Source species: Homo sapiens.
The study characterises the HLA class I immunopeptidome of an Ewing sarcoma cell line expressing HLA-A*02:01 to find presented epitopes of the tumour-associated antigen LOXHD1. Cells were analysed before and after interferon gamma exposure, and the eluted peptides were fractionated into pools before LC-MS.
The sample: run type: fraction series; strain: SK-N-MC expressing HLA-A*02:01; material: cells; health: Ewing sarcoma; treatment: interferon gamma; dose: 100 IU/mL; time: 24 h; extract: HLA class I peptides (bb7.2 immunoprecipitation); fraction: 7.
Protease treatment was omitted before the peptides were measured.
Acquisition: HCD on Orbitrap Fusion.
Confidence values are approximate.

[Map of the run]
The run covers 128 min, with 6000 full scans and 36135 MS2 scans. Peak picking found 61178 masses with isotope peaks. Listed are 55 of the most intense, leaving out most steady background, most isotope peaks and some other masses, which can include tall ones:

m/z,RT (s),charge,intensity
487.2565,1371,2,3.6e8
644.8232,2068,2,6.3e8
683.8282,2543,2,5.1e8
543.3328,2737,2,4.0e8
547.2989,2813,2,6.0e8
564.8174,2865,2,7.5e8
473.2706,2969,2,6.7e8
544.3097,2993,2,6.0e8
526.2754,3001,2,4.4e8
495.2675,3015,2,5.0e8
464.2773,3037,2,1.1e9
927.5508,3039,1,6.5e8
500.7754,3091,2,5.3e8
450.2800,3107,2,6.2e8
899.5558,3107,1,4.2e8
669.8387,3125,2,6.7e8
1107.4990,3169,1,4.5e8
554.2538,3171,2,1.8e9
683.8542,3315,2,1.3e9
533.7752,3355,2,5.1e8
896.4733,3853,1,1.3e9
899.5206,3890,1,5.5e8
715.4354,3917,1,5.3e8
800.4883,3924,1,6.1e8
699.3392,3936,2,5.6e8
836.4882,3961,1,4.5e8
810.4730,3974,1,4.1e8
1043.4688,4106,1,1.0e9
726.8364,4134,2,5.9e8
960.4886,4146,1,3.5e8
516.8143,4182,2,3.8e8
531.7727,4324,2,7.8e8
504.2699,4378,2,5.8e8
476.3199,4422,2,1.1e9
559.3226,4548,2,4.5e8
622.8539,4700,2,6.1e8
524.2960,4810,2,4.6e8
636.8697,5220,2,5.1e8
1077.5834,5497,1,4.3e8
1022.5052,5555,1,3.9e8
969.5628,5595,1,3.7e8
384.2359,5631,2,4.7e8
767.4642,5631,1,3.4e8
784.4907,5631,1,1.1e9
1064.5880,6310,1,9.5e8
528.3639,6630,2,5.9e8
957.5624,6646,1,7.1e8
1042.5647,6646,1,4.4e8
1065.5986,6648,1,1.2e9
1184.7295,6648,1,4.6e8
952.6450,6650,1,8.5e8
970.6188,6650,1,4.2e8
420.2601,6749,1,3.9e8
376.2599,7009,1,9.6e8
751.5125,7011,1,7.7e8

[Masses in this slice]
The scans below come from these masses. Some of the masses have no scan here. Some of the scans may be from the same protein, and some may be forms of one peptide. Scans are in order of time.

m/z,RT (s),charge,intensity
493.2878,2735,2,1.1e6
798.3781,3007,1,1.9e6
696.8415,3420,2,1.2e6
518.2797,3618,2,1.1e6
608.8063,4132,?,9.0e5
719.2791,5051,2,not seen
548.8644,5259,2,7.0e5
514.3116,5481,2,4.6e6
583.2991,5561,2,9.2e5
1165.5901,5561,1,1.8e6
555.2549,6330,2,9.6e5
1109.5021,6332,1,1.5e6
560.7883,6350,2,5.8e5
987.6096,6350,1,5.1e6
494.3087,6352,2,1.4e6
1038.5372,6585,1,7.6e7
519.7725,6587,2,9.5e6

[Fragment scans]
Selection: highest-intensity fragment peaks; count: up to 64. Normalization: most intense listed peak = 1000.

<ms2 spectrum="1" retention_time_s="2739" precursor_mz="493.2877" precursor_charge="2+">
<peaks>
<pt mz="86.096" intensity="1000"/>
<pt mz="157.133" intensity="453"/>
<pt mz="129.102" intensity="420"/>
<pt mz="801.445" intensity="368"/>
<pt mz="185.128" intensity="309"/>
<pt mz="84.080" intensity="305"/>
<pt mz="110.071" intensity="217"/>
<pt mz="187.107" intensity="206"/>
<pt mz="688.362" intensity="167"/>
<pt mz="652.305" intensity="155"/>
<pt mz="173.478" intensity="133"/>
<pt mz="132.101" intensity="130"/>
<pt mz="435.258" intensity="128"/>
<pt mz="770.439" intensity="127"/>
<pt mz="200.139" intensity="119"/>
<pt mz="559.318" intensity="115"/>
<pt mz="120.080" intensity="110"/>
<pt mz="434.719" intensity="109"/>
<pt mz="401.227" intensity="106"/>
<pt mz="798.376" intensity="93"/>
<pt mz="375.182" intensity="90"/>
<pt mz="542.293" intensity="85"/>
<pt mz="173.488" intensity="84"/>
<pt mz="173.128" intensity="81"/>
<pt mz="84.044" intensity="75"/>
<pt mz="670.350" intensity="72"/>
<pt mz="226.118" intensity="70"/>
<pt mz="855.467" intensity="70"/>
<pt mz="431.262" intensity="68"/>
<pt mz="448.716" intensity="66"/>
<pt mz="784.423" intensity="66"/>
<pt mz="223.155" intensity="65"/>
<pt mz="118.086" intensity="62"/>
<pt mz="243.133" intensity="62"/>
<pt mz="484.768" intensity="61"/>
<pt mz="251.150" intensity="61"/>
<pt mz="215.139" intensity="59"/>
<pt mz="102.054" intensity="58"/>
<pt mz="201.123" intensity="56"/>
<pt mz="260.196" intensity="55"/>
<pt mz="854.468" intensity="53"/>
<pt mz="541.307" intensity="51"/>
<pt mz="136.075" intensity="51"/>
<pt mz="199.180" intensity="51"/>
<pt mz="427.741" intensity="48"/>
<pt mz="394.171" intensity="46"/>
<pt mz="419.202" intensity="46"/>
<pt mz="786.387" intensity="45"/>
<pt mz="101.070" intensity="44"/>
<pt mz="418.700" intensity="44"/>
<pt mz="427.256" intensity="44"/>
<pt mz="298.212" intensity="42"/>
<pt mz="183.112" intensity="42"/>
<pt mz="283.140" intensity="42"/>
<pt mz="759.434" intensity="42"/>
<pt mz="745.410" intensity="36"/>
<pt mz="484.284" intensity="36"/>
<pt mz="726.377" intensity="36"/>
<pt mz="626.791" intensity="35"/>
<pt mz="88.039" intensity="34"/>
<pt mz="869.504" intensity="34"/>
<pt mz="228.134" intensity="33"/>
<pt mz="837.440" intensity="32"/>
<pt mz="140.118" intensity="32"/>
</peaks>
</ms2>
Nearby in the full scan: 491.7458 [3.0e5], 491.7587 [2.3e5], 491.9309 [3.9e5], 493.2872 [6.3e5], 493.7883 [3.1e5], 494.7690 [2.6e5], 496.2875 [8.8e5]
Ranking:
1. ALLEQGNKL (0.99)
From: C2 domain-containing protein 3 (C2CD3, Q4AC94)
Fragment ions:
m/z 84.04: E-H2O immonium
m/z 84.08: K-NH3 immonium
m/z 86.10: L/I immonium
m/z 101.07: Q immonium
m/z 102.05: E immonium
m/z 132.10: y1
m/z 157.13: a2
m/z 185.13: b2
m/z 215.14: int LE-CO
m/z 243.13: int LE
m/z 260.20: y2
m/z 298.21: b3
m/z 401.23: y7^2
m/z 427.26: b4
m/z 427.74: b8^2
m/z 431.26: y4
m/z 484.28: precursor-H2O^2
m/z 484.77: precursor-NH3^2
m/z 542.29: y5-NH3
m/z 559.32: y5
m/z 670.35: y6-H2O
m/z 688.36: y6
m/z 726.38: b7
m/z 784.42: y7-NH3
m/z 801.45: y7
m/z 837.44: b8-NH3
m/z 854.47: b8

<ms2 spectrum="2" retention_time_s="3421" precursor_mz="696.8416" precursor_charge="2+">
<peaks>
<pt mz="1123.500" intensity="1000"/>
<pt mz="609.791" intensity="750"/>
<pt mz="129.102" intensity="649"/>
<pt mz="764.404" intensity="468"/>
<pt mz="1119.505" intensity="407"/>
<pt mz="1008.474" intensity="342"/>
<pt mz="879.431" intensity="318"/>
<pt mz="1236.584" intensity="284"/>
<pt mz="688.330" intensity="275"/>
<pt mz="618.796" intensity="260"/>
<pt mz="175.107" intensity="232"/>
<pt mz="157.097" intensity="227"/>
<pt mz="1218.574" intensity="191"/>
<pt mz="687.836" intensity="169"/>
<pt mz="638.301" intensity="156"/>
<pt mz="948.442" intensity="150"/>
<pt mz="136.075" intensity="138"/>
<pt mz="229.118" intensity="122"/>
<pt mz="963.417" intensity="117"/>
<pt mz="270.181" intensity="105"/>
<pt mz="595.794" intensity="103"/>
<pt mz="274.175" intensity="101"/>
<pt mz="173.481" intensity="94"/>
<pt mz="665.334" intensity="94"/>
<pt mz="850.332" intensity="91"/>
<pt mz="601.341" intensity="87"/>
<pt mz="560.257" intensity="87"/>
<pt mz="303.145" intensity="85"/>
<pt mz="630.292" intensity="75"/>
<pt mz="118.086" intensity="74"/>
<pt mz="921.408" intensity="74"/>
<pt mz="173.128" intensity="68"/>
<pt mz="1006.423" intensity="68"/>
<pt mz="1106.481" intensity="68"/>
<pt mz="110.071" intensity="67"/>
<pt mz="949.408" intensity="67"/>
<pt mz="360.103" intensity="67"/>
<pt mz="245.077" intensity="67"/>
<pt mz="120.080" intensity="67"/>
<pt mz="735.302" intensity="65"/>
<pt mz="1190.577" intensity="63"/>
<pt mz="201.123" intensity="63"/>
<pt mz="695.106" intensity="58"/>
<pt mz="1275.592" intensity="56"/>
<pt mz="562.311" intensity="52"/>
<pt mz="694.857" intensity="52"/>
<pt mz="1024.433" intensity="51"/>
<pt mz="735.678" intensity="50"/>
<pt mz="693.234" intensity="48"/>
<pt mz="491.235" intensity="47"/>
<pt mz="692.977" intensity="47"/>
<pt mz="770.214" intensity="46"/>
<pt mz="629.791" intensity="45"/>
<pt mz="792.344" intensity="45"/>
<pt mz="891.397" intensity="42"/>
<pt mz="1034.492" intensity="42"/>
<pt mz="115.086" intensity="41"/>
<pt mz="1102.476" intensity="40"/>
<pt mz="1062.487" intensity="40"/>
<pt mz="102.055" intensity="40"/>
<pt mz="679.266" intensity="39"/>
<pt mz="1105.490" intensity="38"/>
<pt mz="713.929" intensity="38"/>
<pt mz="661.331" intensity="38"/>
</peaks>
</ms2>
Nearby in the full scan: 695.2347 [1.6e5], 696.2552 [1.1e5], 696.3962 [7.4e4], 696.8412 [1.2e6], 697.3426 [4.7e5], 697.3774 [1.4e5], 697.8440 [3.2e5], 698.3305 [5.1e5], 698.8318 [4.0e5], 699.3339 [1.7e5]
Ranking:
1. GVIDEDYRGNVGV (0.99)
From: Deoxyuridine 5'-triphosphate nucleotidohydrolase, mitochondrial (DUT, P33316)
Fragment ions:
m/z 102.06: E immonium
m/z 118.09: y1
m/z 129.10: a2
m/z 136.08: Y immonium
m/z 157.10: b2
m/z 175.11: y2
m/z 201.12: int ID-CO
m/z 229.12: int ID
m/z 245.08: int DE
m/z 270.18: b3
m/z 274.18: y3
m/z 360.10: int DED
m/z 491.24: int YRGN
m/z 560.26: b10^2
m/z 601.34: y6
m/z 609.79: b11^2
m/z 618.80: y11^2
m/z 629.79: b12-NH3^2
m/z 638.30: b12^2
m/z 687.84: precursor-H2O^2
m/z 688.33: precursor-NH3^2
m/z 764.40: y7
m/z 792.34: b7
m/z 879.43: y8
m/z 948.44: b8
m/z 1008.47: y9
m/z 1102.48: b10-NH3
m/z 1105.49: y10-H2O
m/z 1106.48: y10-NH3
m/z 1119.51: b10
m/z 1123.50: y10
m/z 1190.58: a11
m/z 1218.57: b11
m/z 1236.58: y11
m/z 1275.59: b12

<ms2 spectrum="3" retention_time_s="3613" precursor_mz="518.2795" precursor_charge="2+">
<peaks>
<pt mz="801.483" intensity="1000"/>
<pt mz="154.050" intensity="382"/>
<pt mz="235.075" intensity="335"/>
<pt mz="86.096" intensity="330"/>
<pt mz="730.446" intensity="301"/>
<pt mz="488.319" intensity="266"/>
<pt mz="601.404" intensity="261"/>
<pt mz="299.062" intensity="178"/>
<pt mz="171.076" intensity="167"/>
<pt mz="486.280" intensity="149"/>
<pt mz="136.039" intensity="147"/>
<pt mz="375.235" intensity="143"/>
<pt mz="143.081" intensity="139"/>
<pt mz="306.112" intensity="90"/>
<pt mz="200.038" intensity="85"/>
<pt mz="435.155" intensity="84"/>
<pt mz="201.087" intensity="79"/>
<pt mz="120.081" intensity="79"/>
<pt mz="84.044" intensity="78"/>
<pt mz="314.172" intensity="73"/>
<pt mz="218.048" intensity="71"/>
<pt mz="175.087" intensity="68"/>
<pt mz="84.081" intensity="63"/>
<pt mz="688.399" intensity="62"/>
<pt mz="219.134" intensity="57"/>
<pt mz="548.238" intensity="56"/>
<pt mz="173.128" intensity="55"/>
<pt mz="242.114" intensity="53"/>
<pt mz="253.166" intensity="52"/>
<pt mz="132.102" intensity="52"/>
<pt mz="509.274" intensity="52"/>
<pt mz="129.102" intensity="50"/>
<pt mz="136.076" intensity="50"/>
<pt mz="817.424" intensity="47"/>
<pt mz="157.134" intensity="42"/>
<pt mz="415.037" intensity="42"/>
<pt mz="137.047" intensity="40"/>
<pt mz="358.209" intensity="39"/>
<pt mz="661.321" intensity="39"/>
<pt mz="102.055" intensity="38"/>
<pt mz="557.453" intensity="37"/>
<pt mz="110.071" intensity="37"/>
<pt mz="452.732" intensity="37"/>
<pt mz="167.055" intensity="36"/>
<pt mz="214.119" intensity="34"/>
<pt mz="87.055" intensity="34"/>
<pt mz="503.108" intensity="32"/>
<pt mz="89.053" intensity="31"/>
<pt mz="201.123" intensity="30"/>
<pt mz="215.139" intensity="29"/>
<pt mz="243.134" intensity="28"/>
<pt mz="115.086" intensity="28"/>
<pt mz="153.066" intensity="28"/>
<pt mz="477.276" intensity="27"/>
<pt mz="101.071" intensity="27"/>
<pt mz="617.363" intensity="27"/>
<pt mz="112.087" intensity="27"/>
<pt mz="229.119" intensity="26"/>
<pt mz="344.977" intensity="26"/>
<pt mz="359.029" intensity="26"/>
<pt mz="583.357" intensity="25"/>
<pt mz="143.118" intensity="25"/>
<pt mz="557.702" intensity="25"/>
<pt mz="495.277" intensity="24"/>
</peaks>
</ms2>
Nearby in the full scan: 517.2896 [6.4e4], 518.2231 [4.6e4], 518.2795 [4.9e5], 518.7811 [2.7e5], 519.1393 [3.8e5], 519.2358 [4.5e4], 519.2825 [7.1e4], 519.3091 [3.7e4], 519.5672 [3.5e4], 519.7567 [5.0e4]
Ranking:
1. SM[Oxidation]AEILRSL (0.99)
From: Zinc finger ZZ-type and EF-hand domain-containing protein 1 (ZZEF1, O43149)
Fragment ions:
m/z 84.04: E-H2O immonium
m/z 86.10: L/I immonium
m/z 102.06: E immonium
m/z 112.09: R-NH3 immonium
m/z 132.10: y1
m/z 171.08: b2-CH4SO
m/z 201.09: int AE
m/z 201.12: y2-H2O
m/z 215.14: int EI-CO
m/z 219.13: y2
m/z 235.08: b2
m/z 242.11: b3-CH4SO
m/z 243.13: int EI
m/z 306.11: b3
m/z 314.17: int AEI
m/z 358.21: y3-NH3
m/z 375.24: y3
m/z 435.16: b4
m/z 452.73: b8^2
m/z 486.28: precursor-CH4SO^2
m/z 488.32: y4
m/z 509.27: precursor-H2O^2
m/z 548.24: b5
m/z 601.40: y5
m/z 661.32: b6
m/z 730.45: y6
m/z 801.48: y7
m/z 817.42: b7

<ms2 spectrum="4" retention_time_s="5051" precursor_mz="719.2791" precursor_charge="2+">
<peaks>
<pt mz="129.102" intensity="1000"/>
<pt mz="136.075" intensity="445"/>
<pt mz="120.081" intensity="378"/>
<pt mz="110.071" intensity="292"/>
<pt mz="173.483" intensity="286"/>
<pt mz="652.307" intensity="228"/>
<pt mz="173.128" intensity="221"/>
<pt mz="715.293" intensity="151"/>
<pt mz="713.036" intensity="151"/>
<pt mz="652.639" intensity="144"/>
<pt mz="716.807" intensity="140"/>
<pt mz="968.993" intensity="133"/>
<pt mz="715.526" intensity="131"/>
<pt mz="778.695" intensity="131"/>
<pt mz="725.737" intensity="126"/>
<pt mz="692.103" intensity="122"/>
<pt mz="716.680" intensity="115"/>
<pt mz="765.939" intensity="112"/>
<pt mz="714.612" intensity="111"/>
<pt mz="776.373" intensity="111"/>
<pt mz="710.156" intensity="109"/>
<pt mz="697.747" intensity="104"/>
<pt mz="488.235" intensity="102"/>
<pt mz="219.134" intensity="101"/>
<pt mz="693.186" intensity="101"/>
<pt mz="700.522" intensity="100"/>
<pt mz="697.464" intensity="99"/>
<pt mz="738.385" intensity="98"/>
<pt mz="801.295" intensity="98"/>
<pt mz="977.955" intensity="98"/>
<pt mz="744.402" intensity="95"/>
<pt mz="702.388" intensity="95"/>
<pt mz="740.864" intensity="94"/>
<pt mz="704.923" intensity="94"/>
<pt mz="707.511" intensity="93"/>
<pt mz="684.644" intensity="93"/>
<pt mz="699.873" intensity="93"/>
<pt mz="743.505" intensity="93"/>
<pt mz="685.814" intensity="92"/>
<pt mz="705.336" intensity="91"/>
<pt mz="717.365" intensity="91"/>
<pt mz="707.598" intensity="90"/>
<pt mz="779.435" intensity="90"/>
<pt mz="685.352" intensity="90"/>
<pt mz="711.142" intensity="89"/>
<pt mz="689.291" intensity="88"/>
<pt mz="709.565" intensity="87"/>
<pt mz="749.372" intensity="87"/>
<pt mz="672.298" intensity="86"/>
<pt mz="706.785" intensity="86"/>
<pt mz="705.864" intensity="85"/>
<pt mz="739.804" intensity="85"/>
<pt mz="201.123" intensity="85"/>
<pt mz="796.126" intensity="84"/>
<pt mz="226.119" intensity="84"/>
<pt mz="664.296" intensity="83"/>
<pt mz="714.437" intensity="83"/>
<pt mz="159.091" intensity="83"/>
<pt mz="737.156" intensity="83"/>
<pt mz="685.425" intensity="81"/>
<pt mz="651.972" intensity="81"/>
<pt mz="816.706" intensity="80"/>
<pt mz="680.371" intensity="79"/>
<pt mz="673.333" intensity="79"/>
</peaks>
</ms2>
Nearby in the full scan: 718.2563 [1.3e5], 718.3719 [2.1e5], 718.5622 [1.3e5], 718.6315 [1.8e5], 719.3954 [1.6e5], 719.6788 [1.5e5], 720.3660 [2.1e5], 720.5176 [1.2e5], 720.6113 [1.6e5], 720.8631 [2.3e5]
Ranking: not identified

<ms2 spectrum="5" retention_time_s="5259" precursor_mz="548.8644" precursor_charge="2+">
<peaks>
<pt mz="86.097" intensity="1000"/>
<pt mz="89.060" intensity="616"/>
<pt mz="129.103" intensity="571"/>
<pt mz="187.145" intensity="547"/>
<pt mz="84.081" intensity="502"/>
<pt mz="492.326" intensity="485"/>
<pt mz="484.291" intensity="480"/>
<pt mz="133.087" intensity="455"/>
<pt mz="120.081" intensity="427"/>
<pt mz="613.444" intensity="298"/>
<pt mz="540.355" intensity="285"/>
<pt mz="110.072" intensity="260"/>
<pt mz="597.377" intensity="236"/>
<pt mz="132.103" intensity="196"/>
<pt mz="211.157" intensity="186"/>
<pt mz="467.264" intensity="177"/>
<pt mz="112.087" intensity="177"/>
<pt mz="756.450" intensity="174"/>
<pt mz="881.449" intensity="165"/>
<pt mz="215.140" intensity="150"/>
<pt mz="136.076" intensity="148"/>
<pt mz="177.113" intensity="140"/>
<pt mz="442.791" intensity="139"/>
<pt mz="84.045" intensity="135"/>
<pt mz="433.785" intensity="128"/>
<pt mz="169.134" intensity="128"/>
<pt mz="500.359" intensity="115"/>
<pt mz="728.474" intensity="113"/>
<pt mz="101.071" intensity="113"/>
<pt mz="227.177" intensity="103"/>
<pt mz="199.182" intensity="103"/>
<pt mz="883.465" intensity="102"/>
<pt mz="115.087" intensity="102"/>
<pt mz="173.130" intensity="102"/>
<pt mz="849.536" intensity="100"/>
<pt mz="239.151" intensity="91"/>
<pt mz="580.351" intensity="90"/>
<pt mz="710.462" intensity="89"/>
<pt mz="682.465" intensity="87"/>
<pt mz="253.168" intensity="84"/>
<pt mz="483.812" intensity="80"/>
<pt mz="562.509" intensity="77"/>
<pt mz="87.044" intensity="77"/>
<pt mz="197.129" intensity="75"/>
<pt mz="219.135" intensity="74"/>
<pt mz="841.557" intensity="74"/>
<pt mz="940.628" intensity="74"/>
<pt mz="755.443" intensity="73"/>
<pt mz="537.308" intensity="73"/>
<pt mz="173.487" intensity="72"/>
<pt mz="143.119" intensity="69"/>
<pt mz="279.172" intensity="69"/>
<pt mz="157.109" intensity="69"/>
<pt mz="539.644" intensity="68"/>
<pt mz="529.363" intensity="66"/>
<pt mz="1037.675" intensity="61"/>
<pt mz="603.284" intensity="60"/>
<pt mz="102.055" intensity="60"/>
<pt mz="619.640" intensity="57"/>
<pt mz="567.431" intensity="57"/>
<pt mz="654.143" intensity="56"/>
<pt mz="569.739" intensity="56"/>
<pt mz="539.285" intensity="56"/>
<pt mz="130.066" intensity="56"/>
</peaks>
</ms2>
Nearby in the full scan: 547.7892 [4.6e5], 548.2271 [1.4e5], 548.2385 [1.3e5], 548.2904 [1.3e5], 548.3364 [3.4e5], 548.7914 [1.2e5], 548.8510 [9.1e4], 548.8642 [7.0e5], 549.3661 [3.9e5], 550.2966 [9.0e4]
Ranking:
1. RVIDLLRVI (0.99)
From: Ataxin-10 (ATXN10, Q9UBB4)
Fragment ions:
m/z 86.10: L/I immonium
m/z 112.09: R-NH3 immonium
m/z 132.10: y1
m/z 239.15: b2-NH3
m/z 433.79: b7^2
m/z 467.26: b4-NH3
m/z 484.29: b4
m/z 500.36: y4
m/z 540.36: precursor-NH3^2
m/z 580.35: b5-NH3
m/z 597.38: b5
m/z 613.44: y5
m/z 682.47: a6
m/z 710.46: b6
m/z 728.47: y6
m/z 841.56: y7
m/z 849.54: b7-NH3
m/z 940.63: y8

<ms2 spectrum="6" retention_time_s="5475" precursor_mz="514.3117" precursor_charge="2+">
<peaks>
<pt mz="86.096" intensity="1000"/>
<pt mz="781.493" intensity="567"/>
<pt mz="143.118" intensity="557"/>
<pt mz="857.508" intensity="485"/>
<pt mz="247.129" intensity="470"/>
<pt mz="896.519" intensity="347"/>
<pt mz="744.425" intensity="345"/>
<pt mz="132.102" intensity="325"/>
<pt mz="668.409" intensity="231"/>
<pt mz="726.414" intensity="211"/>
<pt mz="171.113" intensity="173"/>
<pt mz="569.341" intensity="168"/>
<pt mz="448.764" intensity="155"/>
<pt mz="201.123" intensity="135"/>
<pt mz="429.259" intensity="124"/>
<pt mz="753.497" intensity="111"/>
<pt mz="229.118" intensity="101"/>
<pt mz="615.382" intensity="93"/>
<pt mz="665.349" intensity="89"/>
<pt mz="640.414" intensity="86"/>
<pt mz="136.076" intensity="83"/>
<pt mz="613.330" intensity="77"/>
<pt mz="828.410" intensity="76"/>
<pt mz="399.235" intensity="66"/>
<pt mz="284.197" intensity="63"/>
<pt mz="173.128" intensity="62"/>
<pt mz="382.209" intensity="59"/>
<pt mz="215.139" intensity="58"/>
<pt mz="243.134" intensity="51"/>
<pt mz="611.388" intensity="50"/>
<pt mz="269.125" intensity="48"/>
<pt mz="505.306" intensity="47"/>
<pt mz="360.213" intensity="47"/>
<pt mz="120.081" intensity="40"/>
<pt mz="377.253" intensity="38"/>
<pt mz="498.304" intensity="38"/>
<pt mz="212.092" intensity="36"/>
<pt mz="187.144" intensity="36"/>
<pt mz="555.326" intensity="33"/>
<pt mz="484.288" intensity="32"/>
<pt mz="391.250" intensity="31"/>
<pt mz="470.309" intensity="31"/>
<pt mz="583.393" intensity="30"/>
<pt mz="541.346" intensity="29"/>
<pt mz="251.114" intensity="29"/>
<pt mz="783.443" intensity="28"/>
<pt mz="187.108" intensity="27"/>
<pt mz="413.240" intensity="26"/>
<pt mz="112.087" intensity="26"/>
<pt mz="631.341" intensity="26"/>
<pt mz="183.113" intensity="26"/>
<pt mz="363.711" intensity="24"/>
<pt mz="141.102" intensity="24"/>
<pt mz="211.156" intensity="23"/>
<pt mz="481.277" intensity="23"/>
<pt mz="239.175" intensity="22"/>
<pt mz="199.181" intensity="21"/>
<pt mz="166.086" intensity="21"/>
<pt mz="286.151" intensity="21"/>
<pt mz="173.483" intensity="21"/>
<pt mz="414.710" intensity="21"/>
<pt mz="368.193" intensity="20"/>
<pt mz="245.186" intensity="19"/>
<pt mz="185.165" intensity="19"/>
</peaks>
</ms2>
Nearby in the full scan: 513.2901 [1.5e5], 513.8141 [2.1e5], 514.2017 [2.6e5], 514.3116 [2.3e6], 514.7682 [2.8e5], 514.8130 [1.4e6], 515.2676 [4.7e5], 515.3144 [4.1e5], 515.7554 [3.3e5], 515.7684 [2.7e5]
Ranking:
1. GLLERVIDL (0.99)
From: Ataxin-10 (ATXN10, Q9UBB4)
Fragment ions:
m/z 86.10: L/I immonium
m/z 112.09: R-NH3 immonium
m/z 132.10: y1
m/z 143.12: a2
m/z 171.11: b2
m/z 215.14: int LE-CO
m/z 229.12: y2-H2O
m/z 243.13: int LE
m/z 247.13: y2
m/z 284.20: b3
m/z 286.15: int ER
m/z 360.21: y3
m/z 363.71: y6-H2O^2
m/z 391.25: b7^2
m/z 399.24: int LER
m/z 413.24: b4
m/z 429.26: y7^2
m/z 448.76: b8^2
m/z 484.29: int RVID
m/z 498.30: int LERV
m/z 505.31: precursor-H2O^2
m/z 541.35: a5
m/z 569.34: b5
m/z 615.38: y5
m/z 640.41: a6
m/z 668.41: b6
m/z 726.41: y6-H2O
m/z 744.43: y6
m/z 753.50: a7
m/z 781.49: b7
m/z 857.51: y7
m/z 896.52: b8

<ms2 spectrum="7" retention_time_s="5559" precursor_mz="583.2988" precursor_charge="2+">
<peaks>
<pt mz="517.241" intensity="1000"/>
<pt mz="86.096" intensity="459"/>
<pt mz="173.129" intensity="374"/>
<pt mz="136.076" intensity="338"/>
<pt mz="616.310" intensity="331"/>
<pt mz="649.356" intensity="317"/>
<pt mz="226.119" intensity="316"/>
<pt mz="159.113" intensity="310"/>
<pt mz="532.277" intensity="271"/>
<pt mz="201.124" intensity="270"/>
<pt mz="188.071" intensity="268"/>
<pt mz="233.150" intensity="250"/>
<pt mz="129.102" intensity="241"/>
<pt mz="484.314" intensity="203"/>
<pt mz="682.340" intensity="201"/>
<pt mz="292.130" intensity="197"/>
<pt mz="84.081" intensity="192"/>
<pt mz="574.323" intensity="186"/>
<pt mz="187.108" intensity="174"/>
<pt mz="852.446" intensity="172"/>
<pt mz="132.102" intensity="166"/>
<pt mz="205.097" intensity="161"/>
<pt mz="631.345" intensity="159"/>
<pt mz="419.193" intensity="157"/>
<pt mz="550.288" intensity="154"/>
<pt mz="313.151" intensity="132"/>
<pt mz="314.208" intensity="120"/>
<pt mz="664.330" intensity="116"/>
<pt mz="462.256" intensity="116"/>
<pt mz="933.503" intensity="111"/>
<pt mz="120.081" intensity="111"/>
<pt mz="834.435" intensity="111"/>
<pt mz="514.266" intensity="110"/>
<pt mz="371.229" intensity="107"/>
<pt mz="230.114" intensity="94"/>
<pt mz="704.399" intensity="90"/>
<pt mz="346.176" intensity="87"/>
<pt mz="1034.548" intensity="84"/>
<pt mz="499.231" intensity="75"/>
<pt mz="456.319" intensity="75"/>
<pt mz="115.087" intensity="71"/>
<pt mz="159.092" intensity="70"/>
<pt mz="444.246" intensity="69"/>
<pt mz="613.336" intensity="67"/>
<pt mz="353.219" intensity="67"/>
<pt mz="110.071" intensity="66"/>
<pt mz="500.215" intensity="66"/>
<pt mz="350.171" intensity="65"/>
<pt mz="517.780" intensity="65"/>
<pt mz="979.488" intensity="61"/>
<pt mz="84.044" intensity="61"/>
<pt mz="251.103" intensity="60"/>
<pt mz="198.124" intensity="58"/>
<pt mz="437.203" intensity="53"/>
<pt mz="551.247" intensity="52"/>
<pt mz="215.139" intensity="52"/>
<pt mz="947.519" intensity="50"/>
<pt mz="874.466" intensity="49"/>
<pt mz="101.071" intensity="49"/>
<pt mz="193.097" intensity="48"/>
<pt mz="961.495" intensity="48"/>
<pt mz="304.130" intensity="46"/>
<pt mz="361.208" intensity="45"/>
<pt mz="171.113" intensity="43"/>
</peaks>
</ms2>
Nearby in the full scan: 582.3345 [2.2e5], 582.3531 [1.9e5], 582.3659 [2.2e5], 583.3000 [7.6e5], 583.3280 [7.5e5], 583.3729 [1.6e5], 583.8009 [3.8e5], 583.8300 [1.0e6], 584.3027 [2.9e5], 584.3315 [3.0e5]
Ranking:
1. SVYSIVPQSW (0.99)
From: La-related protein 4 (LARP4, Q71RC2)
Fragment ions:
m/z 84.04: Q-NH3 immonium
m/z 86.10: L/I immonium
m/z 101.07: Q immonium
m/z 136.08: Y immonium
m/z 159.09: W immonium
m/z 159.11: a2
m/z 187.11: b2
m/z 198.12: int PQ-CO
m/z 205.10: y1
m/z 226.12: int PQ
m/z 251.10: int YS
m/z 292.13: y2
m/z 313.15: int PQS
m/z 350.17: b3
m/z 419.19: b4-H2O
m/z 437.20: b4
m/z 499.23: y4-H2O
m/z 500.22: y4-NH3
m/z 517.24: y4
m/z 532.28: b5-H2O
m/z 550.29: b5
m/z 616.31: y5
m/z 631.35: b6-H2O
m/z 649.36: b6
m/z 874.47: b8
m/z 961.50: b9
m/z 979.49: y8
Looks chimeric with: SLIGLGYTQTL (2+), giving y1 132.10, b2 201.12, y2 233.15, b3 314.21, y3 361.21, b4 371.23, y4 462.26, b5 484.31, y6 682.34, b7 704.40, y8 852.45, b9 933.50, b10 1034.55

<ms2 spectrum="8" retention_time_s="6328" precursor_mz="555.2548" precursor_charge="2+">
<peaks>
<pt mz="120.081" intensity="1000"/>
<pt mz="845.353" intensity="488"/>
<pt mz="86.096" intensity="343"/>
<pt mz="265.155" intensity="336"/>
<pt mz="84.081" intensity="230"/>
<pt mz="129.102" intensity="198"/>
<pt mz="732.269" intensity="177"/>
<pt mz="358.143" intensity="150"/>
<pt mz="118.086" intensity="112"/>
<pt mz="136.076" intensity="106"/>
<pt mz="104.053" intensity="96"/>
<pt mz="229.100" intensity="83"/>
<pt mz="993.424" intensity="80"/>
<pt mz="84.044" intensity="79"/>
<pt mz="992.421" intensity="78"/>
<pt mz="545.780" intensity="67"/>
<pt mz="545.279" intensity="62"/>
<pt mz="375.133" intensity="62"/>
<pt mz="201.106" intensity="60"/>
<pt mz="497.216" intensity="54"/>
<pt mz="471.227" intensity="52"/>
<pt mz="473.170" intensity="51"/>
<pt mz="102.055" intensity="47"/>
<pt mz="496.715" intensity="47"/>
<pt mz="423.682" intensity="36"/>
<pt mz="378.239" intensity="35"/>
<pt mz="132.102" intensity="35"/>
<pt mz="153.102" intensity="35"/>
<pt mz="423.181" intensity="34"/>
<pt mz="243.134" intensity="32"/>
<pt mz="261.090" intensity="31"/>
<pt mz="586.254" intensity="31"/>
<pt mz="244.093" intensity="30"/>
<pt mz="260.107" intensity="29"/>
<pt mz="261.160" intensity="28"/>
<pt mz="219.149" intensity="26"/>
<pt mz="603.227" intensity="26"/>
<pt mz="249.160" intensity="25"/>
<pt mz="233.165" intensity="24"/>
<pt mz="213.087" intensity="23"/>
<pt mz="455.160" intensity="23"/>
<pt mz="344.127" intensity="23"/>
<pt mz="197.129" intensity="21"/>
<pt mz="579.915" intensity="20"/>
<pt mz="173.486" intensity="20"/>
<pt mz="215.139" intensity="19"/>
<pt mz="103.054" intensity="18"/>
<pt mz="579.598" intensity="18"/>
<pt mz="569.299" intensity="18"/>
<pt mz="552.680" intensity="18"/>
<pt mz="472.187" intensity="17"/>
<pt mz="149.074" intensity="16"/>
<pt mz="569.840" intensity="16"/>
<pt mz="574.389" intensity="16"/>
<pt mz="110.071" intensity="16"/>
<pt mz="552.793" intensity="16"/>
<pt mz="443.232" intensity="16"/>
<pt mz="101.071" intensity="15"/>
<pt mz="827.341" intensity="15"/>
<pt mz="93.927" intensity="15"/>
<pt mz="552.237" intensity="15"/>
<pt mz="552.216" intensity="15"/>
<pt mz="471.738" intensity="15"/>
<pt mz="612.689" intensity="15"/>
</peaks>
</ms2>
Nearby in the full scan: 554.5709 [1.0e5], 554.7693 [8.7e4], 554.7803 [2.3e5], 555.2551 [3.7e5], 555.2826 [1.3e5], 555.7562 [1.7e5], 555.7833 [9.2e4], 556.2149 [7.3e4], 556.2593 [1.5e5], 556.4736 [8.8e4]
Ranking:
1. MQDPMEIFV (0.99)
From: Spliceosome RNA helicase DDX39B (DDX39B, Q13838)
Fragment ions:
m/z 84.04: E-H2O immonium
m/z 86.10: L/I immonium
m/z 101.07: Q immonium
m/z 102.06: E immonium
m/z 104.05: M immonium
m/z 118.09: y1
m/z 120.08: F immonium
m/z 201.11: int PM-CO
m/z 213.09: int DP
m/z 215.14: int EI-CO
m/z 229.10: int PM
m/z 233.17: int IF-CO
m/z 243.13: int EI
m/z 244.09: int QD
m/z 260.11: b2
m/z 261.09: int ME
m/z 261.16: int IF
m/z 265.16: y2
m/z 344.13: int DPM
m/z 358.14: int PME
m/z 375.13: b3
m/z 378.24: y3
m/z 455.16: b4-NH3
m/z 471.23: int PMEI
m/z 472.19: b4
m/z 473.17: int DPME
m/z 603.23: b5
m/z 732.27: b6
m/z 827.34: b7-H2O
m/z 845.35: b7
m/z 992.42: b8
m/z 993.42: b8 isotope

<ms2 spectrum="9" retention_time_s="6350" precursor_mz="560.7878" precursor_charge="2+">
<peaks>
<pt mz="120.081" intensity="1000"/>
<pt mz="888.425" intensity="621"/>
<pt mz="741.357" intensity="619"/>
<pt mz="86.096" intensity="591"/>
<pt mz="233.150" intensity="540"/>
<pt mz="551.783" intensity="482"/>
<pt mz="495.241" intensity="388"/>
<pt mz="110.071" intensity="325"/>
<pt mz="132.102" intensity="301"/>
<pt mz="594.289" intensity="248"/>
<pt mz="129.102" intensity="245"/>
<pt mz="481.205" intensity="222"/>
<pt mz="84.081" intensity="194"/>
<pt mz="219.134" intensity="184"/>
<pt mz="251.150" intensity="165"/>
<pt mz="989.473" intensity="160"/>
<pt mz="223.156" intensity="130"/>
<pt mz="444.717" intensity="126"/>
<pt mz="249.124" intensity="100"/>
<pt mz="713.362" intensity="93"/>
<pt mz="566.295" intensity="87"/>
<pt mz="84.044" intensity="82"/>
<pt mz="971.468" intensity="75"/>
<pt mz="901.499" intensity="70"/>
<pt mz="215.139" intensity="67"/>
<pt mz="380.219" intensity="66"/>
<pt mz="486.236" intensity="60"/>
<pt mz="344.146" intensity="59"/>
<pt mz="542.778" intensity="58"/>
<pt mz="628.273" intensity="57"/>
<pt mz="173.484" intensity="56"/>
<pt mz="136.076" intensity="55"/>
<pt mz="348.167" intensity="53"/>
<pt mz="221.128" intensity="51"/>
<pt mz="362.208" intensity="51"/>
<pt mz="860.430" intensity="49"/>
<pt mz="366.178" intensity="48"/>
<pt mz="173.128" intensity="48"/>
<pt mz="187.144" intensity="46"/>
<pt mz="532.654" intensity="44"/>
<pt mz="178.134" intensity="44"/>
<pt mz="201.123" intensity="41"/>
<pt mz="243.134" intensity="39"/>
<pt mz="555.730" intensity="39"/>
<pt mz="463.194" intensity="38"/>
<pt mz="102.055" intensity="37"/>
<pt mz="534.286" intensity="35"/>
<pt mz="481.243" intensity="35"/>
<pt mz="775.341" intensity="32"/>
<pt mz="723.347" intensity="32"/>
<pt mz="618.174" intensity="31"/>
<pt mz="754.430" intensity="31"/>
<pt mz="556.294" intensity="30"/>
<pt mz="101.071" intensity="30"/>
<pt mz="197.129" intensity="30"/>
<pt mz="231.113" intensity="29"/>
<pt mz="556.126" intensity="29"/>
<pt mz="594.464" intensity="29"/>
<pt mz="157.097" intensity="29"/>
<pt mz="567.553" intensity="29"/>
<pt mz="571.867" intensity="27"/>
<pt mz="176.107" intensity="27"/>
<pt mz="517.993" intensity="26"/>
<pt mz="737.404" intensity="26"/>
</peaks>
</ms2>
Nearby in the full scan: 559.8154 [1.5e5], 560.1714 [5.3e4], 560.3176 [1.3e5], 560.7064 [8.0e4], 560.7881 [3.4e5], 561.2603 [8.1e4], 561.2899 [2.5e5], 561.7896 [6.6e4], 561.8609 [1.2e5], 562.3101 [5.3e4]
Ranking:
1. HLDDLFFTL (0.99)
From: Nephrocystin-4 (NPHP4, O75161)
Fragment ions:
m/z 86.10: L/I immonium
m/z 110.07: H immonium
m/z 120.08: F immonium
m/z 132.10: y1
m/z 215.14: y2-H2O
m/z 221.13: int FT-CO
m/z 223.16: a2
m/z 231.11: int FT-H2O
m/z 233.15: y2
m/z 249.12: int FT
m/z 251.15: b2
m/z 344.15: int LDD
m/z 348.17: b3-H2O
m/z 362.21: y3-H2O
m/z 366.18: b3
m/z 380.22: y3
m/z 444.72: b7^2
m/z 463.19: b4-H2O
m/z 481.21: b4
m/z 486.24: b8-H2O^2
m/z 495.24: b8^2
m/z 551.78: precursor-H2O^2
m/z 566.30: a5
m/z 594.29: b5
m/z 713.36: a6
m/z 723.35: b6-H2O
m/z 741.36: b6
m/z 860.43: a7
m/z 888.43: b7
m/z 971.47: b8-H2O
m/z 989.47: b8

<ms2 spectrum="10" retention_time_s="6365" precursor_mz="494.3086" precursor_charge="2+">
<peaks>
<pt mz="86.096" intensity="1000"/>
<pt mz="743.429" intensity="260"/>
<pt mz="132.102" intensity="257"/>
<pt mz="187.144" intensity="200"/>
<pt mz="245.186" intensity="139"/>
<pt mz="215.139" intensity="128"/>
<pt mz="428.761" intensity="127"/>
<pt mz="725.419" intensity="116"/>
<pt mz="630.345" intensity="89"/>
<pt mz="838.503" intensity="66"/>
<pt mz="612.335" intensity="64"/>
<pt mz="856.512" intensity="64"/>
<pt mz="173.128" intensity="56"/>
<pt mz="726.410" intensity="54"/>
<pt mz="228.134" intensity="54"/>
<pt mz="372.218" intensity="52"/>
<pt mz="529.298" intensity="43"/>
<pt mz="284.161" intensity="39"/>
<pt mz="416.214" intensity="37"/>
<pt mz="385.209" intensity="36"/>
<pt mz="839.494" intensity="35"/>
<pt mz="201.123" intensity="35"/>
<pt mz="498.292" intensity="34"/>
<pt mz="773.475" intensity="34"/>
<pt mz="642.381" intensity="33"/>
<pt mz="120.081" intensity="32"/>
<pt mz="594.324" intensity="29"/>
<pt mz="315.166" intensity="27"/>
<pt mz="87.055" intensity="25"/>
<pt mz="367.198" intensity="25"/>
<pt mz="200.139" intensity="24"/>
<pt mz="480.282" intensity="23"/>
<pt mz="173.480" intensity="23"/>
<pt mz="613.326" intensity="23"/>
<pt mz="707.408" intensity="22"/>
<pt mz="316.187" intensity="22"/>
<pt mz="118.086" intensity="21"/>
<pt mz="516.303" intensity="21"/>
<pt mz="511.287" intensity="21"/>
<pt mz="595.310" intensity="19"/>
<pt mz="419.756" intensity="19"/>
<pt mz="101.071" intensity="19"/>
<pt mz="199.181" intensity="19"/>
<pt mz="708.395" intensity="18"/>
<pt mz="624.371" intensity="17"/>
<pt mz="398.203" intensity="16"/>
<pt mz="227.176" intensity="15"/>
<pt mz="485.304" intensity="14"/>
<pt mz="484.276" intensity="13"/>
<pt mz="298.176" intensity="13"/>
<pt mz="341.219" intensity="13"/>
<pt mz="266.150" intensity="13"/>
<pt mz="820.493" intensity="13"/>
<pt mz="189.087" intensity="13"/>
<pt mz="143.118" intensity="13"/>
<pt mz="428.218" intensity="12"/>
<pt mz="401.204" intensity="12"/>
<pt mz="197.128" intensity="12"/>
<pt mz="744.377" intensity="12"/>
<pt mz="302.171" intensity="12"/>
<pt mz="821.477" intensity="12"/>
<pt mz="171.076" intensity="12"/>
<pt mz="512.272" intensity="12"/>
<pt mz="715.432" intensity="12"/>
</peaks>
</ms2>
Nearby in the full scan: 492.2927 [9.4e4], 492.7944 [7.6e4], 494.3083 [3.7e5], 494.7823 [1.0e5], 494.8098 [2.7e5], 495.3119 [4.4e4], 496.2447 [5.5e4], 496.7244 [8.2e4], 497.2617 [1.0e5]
Ranking:
1. QVSTLLTLL (0.90)
Fragment ions:
m/z 86.10: L/I immonium
m/z 101.07: a1
m/z 132.10: y1
m/z 171.08: int ST-H2O
m/z 187.14: int TL-CO
m/z 189.09: int ST
m/z 197.13: int TL-H2O
m/z 200.14: a2
m/z 215.14: int TL
m/z 227.18: y2-H2O
m/z 228.13: b2
m/z 245.19: y2
m/z 284.16: int STL-H2O
m/z 302.17: int STL
m/z 315.17: b3
m/z 398.20: b4-H2O
m/z 416.21: b4
m/z 485.30: precursor-H2O^2
m/z 511.29: b5-H2O
m/z 512.27: b5-NH3
m/z 529.30: b5
m/z 624.37: b6-H2O
m/z 642.38: b6
m/z 715.43: a7
m/z 725.42: b7-H2O
m/z 726.41: b7-NH3
m/z 743.43: b7
m/z 838.50: b8-H2O
m/z 839.49: b8-NH3
m/z 856.51: b8

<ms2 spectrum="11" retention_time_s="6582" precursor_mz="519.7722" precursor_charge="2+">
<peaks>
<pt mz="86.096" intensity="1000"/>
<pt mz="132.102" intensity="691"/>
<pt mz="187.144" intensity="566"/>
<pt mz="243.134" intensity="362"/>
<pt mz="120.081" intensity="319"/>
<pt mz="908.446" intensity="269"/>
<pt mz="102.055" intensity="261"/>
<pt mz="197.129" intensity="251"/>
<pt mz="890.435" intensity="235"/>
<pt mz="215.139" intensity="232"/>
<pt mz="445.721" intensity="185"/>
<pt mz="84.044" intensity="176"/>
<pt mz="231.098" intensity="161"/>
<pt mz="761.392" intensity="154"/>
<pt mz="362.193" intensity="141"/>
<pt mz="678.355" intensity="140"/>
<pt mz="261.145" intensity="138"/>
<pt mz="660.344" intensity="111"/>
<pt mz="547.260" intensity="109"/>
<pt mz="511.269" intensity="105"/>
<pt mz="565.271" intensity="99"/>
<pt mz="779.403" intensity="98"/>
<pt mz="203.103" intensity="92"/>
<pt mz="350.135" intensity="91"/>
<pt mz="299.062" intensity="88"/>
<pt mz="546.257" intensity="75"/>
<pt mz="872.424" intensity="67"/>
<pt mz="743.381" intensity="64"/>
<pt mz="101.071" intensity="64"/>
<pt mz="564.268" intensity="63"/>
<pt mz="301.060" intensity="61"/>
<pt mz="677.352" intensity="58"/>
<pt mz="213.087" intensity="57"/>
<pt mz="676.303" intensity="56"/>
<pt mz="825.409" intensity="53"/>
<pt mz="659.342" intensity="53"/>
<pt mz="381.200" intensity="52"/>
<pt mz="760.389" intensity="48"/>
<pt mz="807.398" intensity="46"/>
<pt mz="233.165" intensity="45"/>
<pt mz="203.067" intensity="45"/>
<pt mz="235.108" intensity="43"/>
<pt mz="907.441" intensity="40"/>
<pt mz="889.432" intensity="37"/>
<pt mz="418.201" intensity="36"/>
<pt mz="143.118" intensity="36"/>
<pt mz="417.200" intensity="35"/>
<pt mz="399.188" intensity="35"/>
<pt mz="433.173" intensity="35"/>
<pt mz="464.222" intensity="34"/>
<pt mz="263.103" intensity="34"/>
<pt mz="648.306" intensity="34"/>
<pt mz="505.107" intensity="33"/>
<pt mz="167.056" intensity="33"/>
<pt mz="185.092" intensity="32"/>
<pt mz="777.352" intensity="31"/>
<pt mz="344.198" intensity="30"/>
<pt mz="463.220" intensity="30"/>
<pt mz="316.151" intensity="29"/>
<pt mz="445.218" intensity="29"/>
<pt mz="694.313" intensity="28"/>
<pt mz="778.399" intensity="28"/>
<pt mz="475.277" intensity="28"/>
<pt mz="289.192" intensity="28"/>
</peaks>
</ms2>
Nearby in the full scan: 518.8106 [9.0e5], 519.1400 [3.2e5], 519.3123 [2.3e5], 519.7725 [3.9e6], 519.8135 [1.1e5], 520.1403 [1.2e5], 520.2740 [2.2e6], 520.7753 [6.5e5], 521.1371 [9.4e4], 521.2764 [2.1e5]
Ranking:
1. TLSDFLTEI (0.99)
From: Zinc finger BED domain-containing protein 5 (ZBED5, Q49AG3)
Fragment ions:
m/z 84.04: E-H2O immonium
m/z 86.10: L/I immonium
m/z 102.06: E immonium
m/z 120.08: F immonium
m/z 132.10: y1
m/z 187.14: a2
m/z 197.13: b2-H2O
m/z 203.07: int SD
m/z 203.10: int TE-CO
m/z 213.09: int TE-H2O
m/z 215.14: b2
m/z 231.10: int TE
m/z 235.11: int DF-CO
m/z 243.13: y2-H2O
m/z 261.15: y2
m/z 263.10: int DF
m/z 316.15: int LSD
m/z 350.14: int SDF
m/z 362.19: y3
m/z 399.19: b4-H2O
m/z 417.20: b4
m/z 463.22: int LSDF
m/z 475.28: y4
m/z 546.26: b5-H2O
m/z 564.27: b5
m/z 659.34: b6-H2O
m/z 677.35: b6
m/z 760.39: b7-H2O
m/z 778.40: b7
m/z 889.43: b8-H2O
m/z 907.44: b8

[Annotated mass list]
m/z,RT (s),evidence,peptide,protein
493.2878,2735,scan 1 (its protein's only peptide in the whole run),ALLEQGNKL,C2CD3 (rests on one peptide)
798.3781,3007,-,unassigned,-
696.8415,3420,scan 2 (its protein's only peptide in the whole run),GVIDEDYRGNVGV,DUT (rests on one peptide)
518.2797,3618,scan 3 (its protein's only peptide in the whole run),SM[Oxidation]AEILRSL,ZZEF1 (rests on one peptide)
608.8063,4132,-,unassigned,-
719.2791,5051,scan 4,unassigned,-
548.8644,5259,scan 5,RVIDLLRVI,ATXN10
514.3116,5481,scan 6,GLLERVIDL,ATXN10
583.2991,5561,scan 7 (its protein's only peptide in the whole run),SVYSIVPQSW,LARP4 (rests on one peptide)
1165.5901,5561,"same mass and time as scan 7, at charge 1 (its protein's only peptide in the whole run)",SVYSIVPQSW,LARP4 (rests on one peptide)
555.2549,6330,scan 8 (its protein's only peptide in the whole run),MQDPMEIFV,DDX39B (rests on one peptide)
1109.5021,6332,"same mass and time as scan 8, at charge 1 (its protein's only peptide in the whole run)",MQDPMEIFV,DDX39B (rests on one peptide)
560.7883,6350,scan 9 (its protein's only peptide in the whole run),HLDDLFFTL,NPHP4 (rests on one peptide)
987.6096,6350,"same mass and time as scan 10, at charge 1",QVSTLLTLL,-
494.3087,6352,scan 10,QVSTLLTLL,-
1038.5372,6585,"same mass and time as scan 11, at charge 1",TLSDFLTEI,ZBED5
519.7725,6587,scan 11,TLSDFLTEI,ZBED5

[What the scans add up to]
- Scans 5 and 6: 2 peptides of Ataxin-10 (ATXN10, Q9UBB4). These scans cover residues 328-340 of its 475 residues.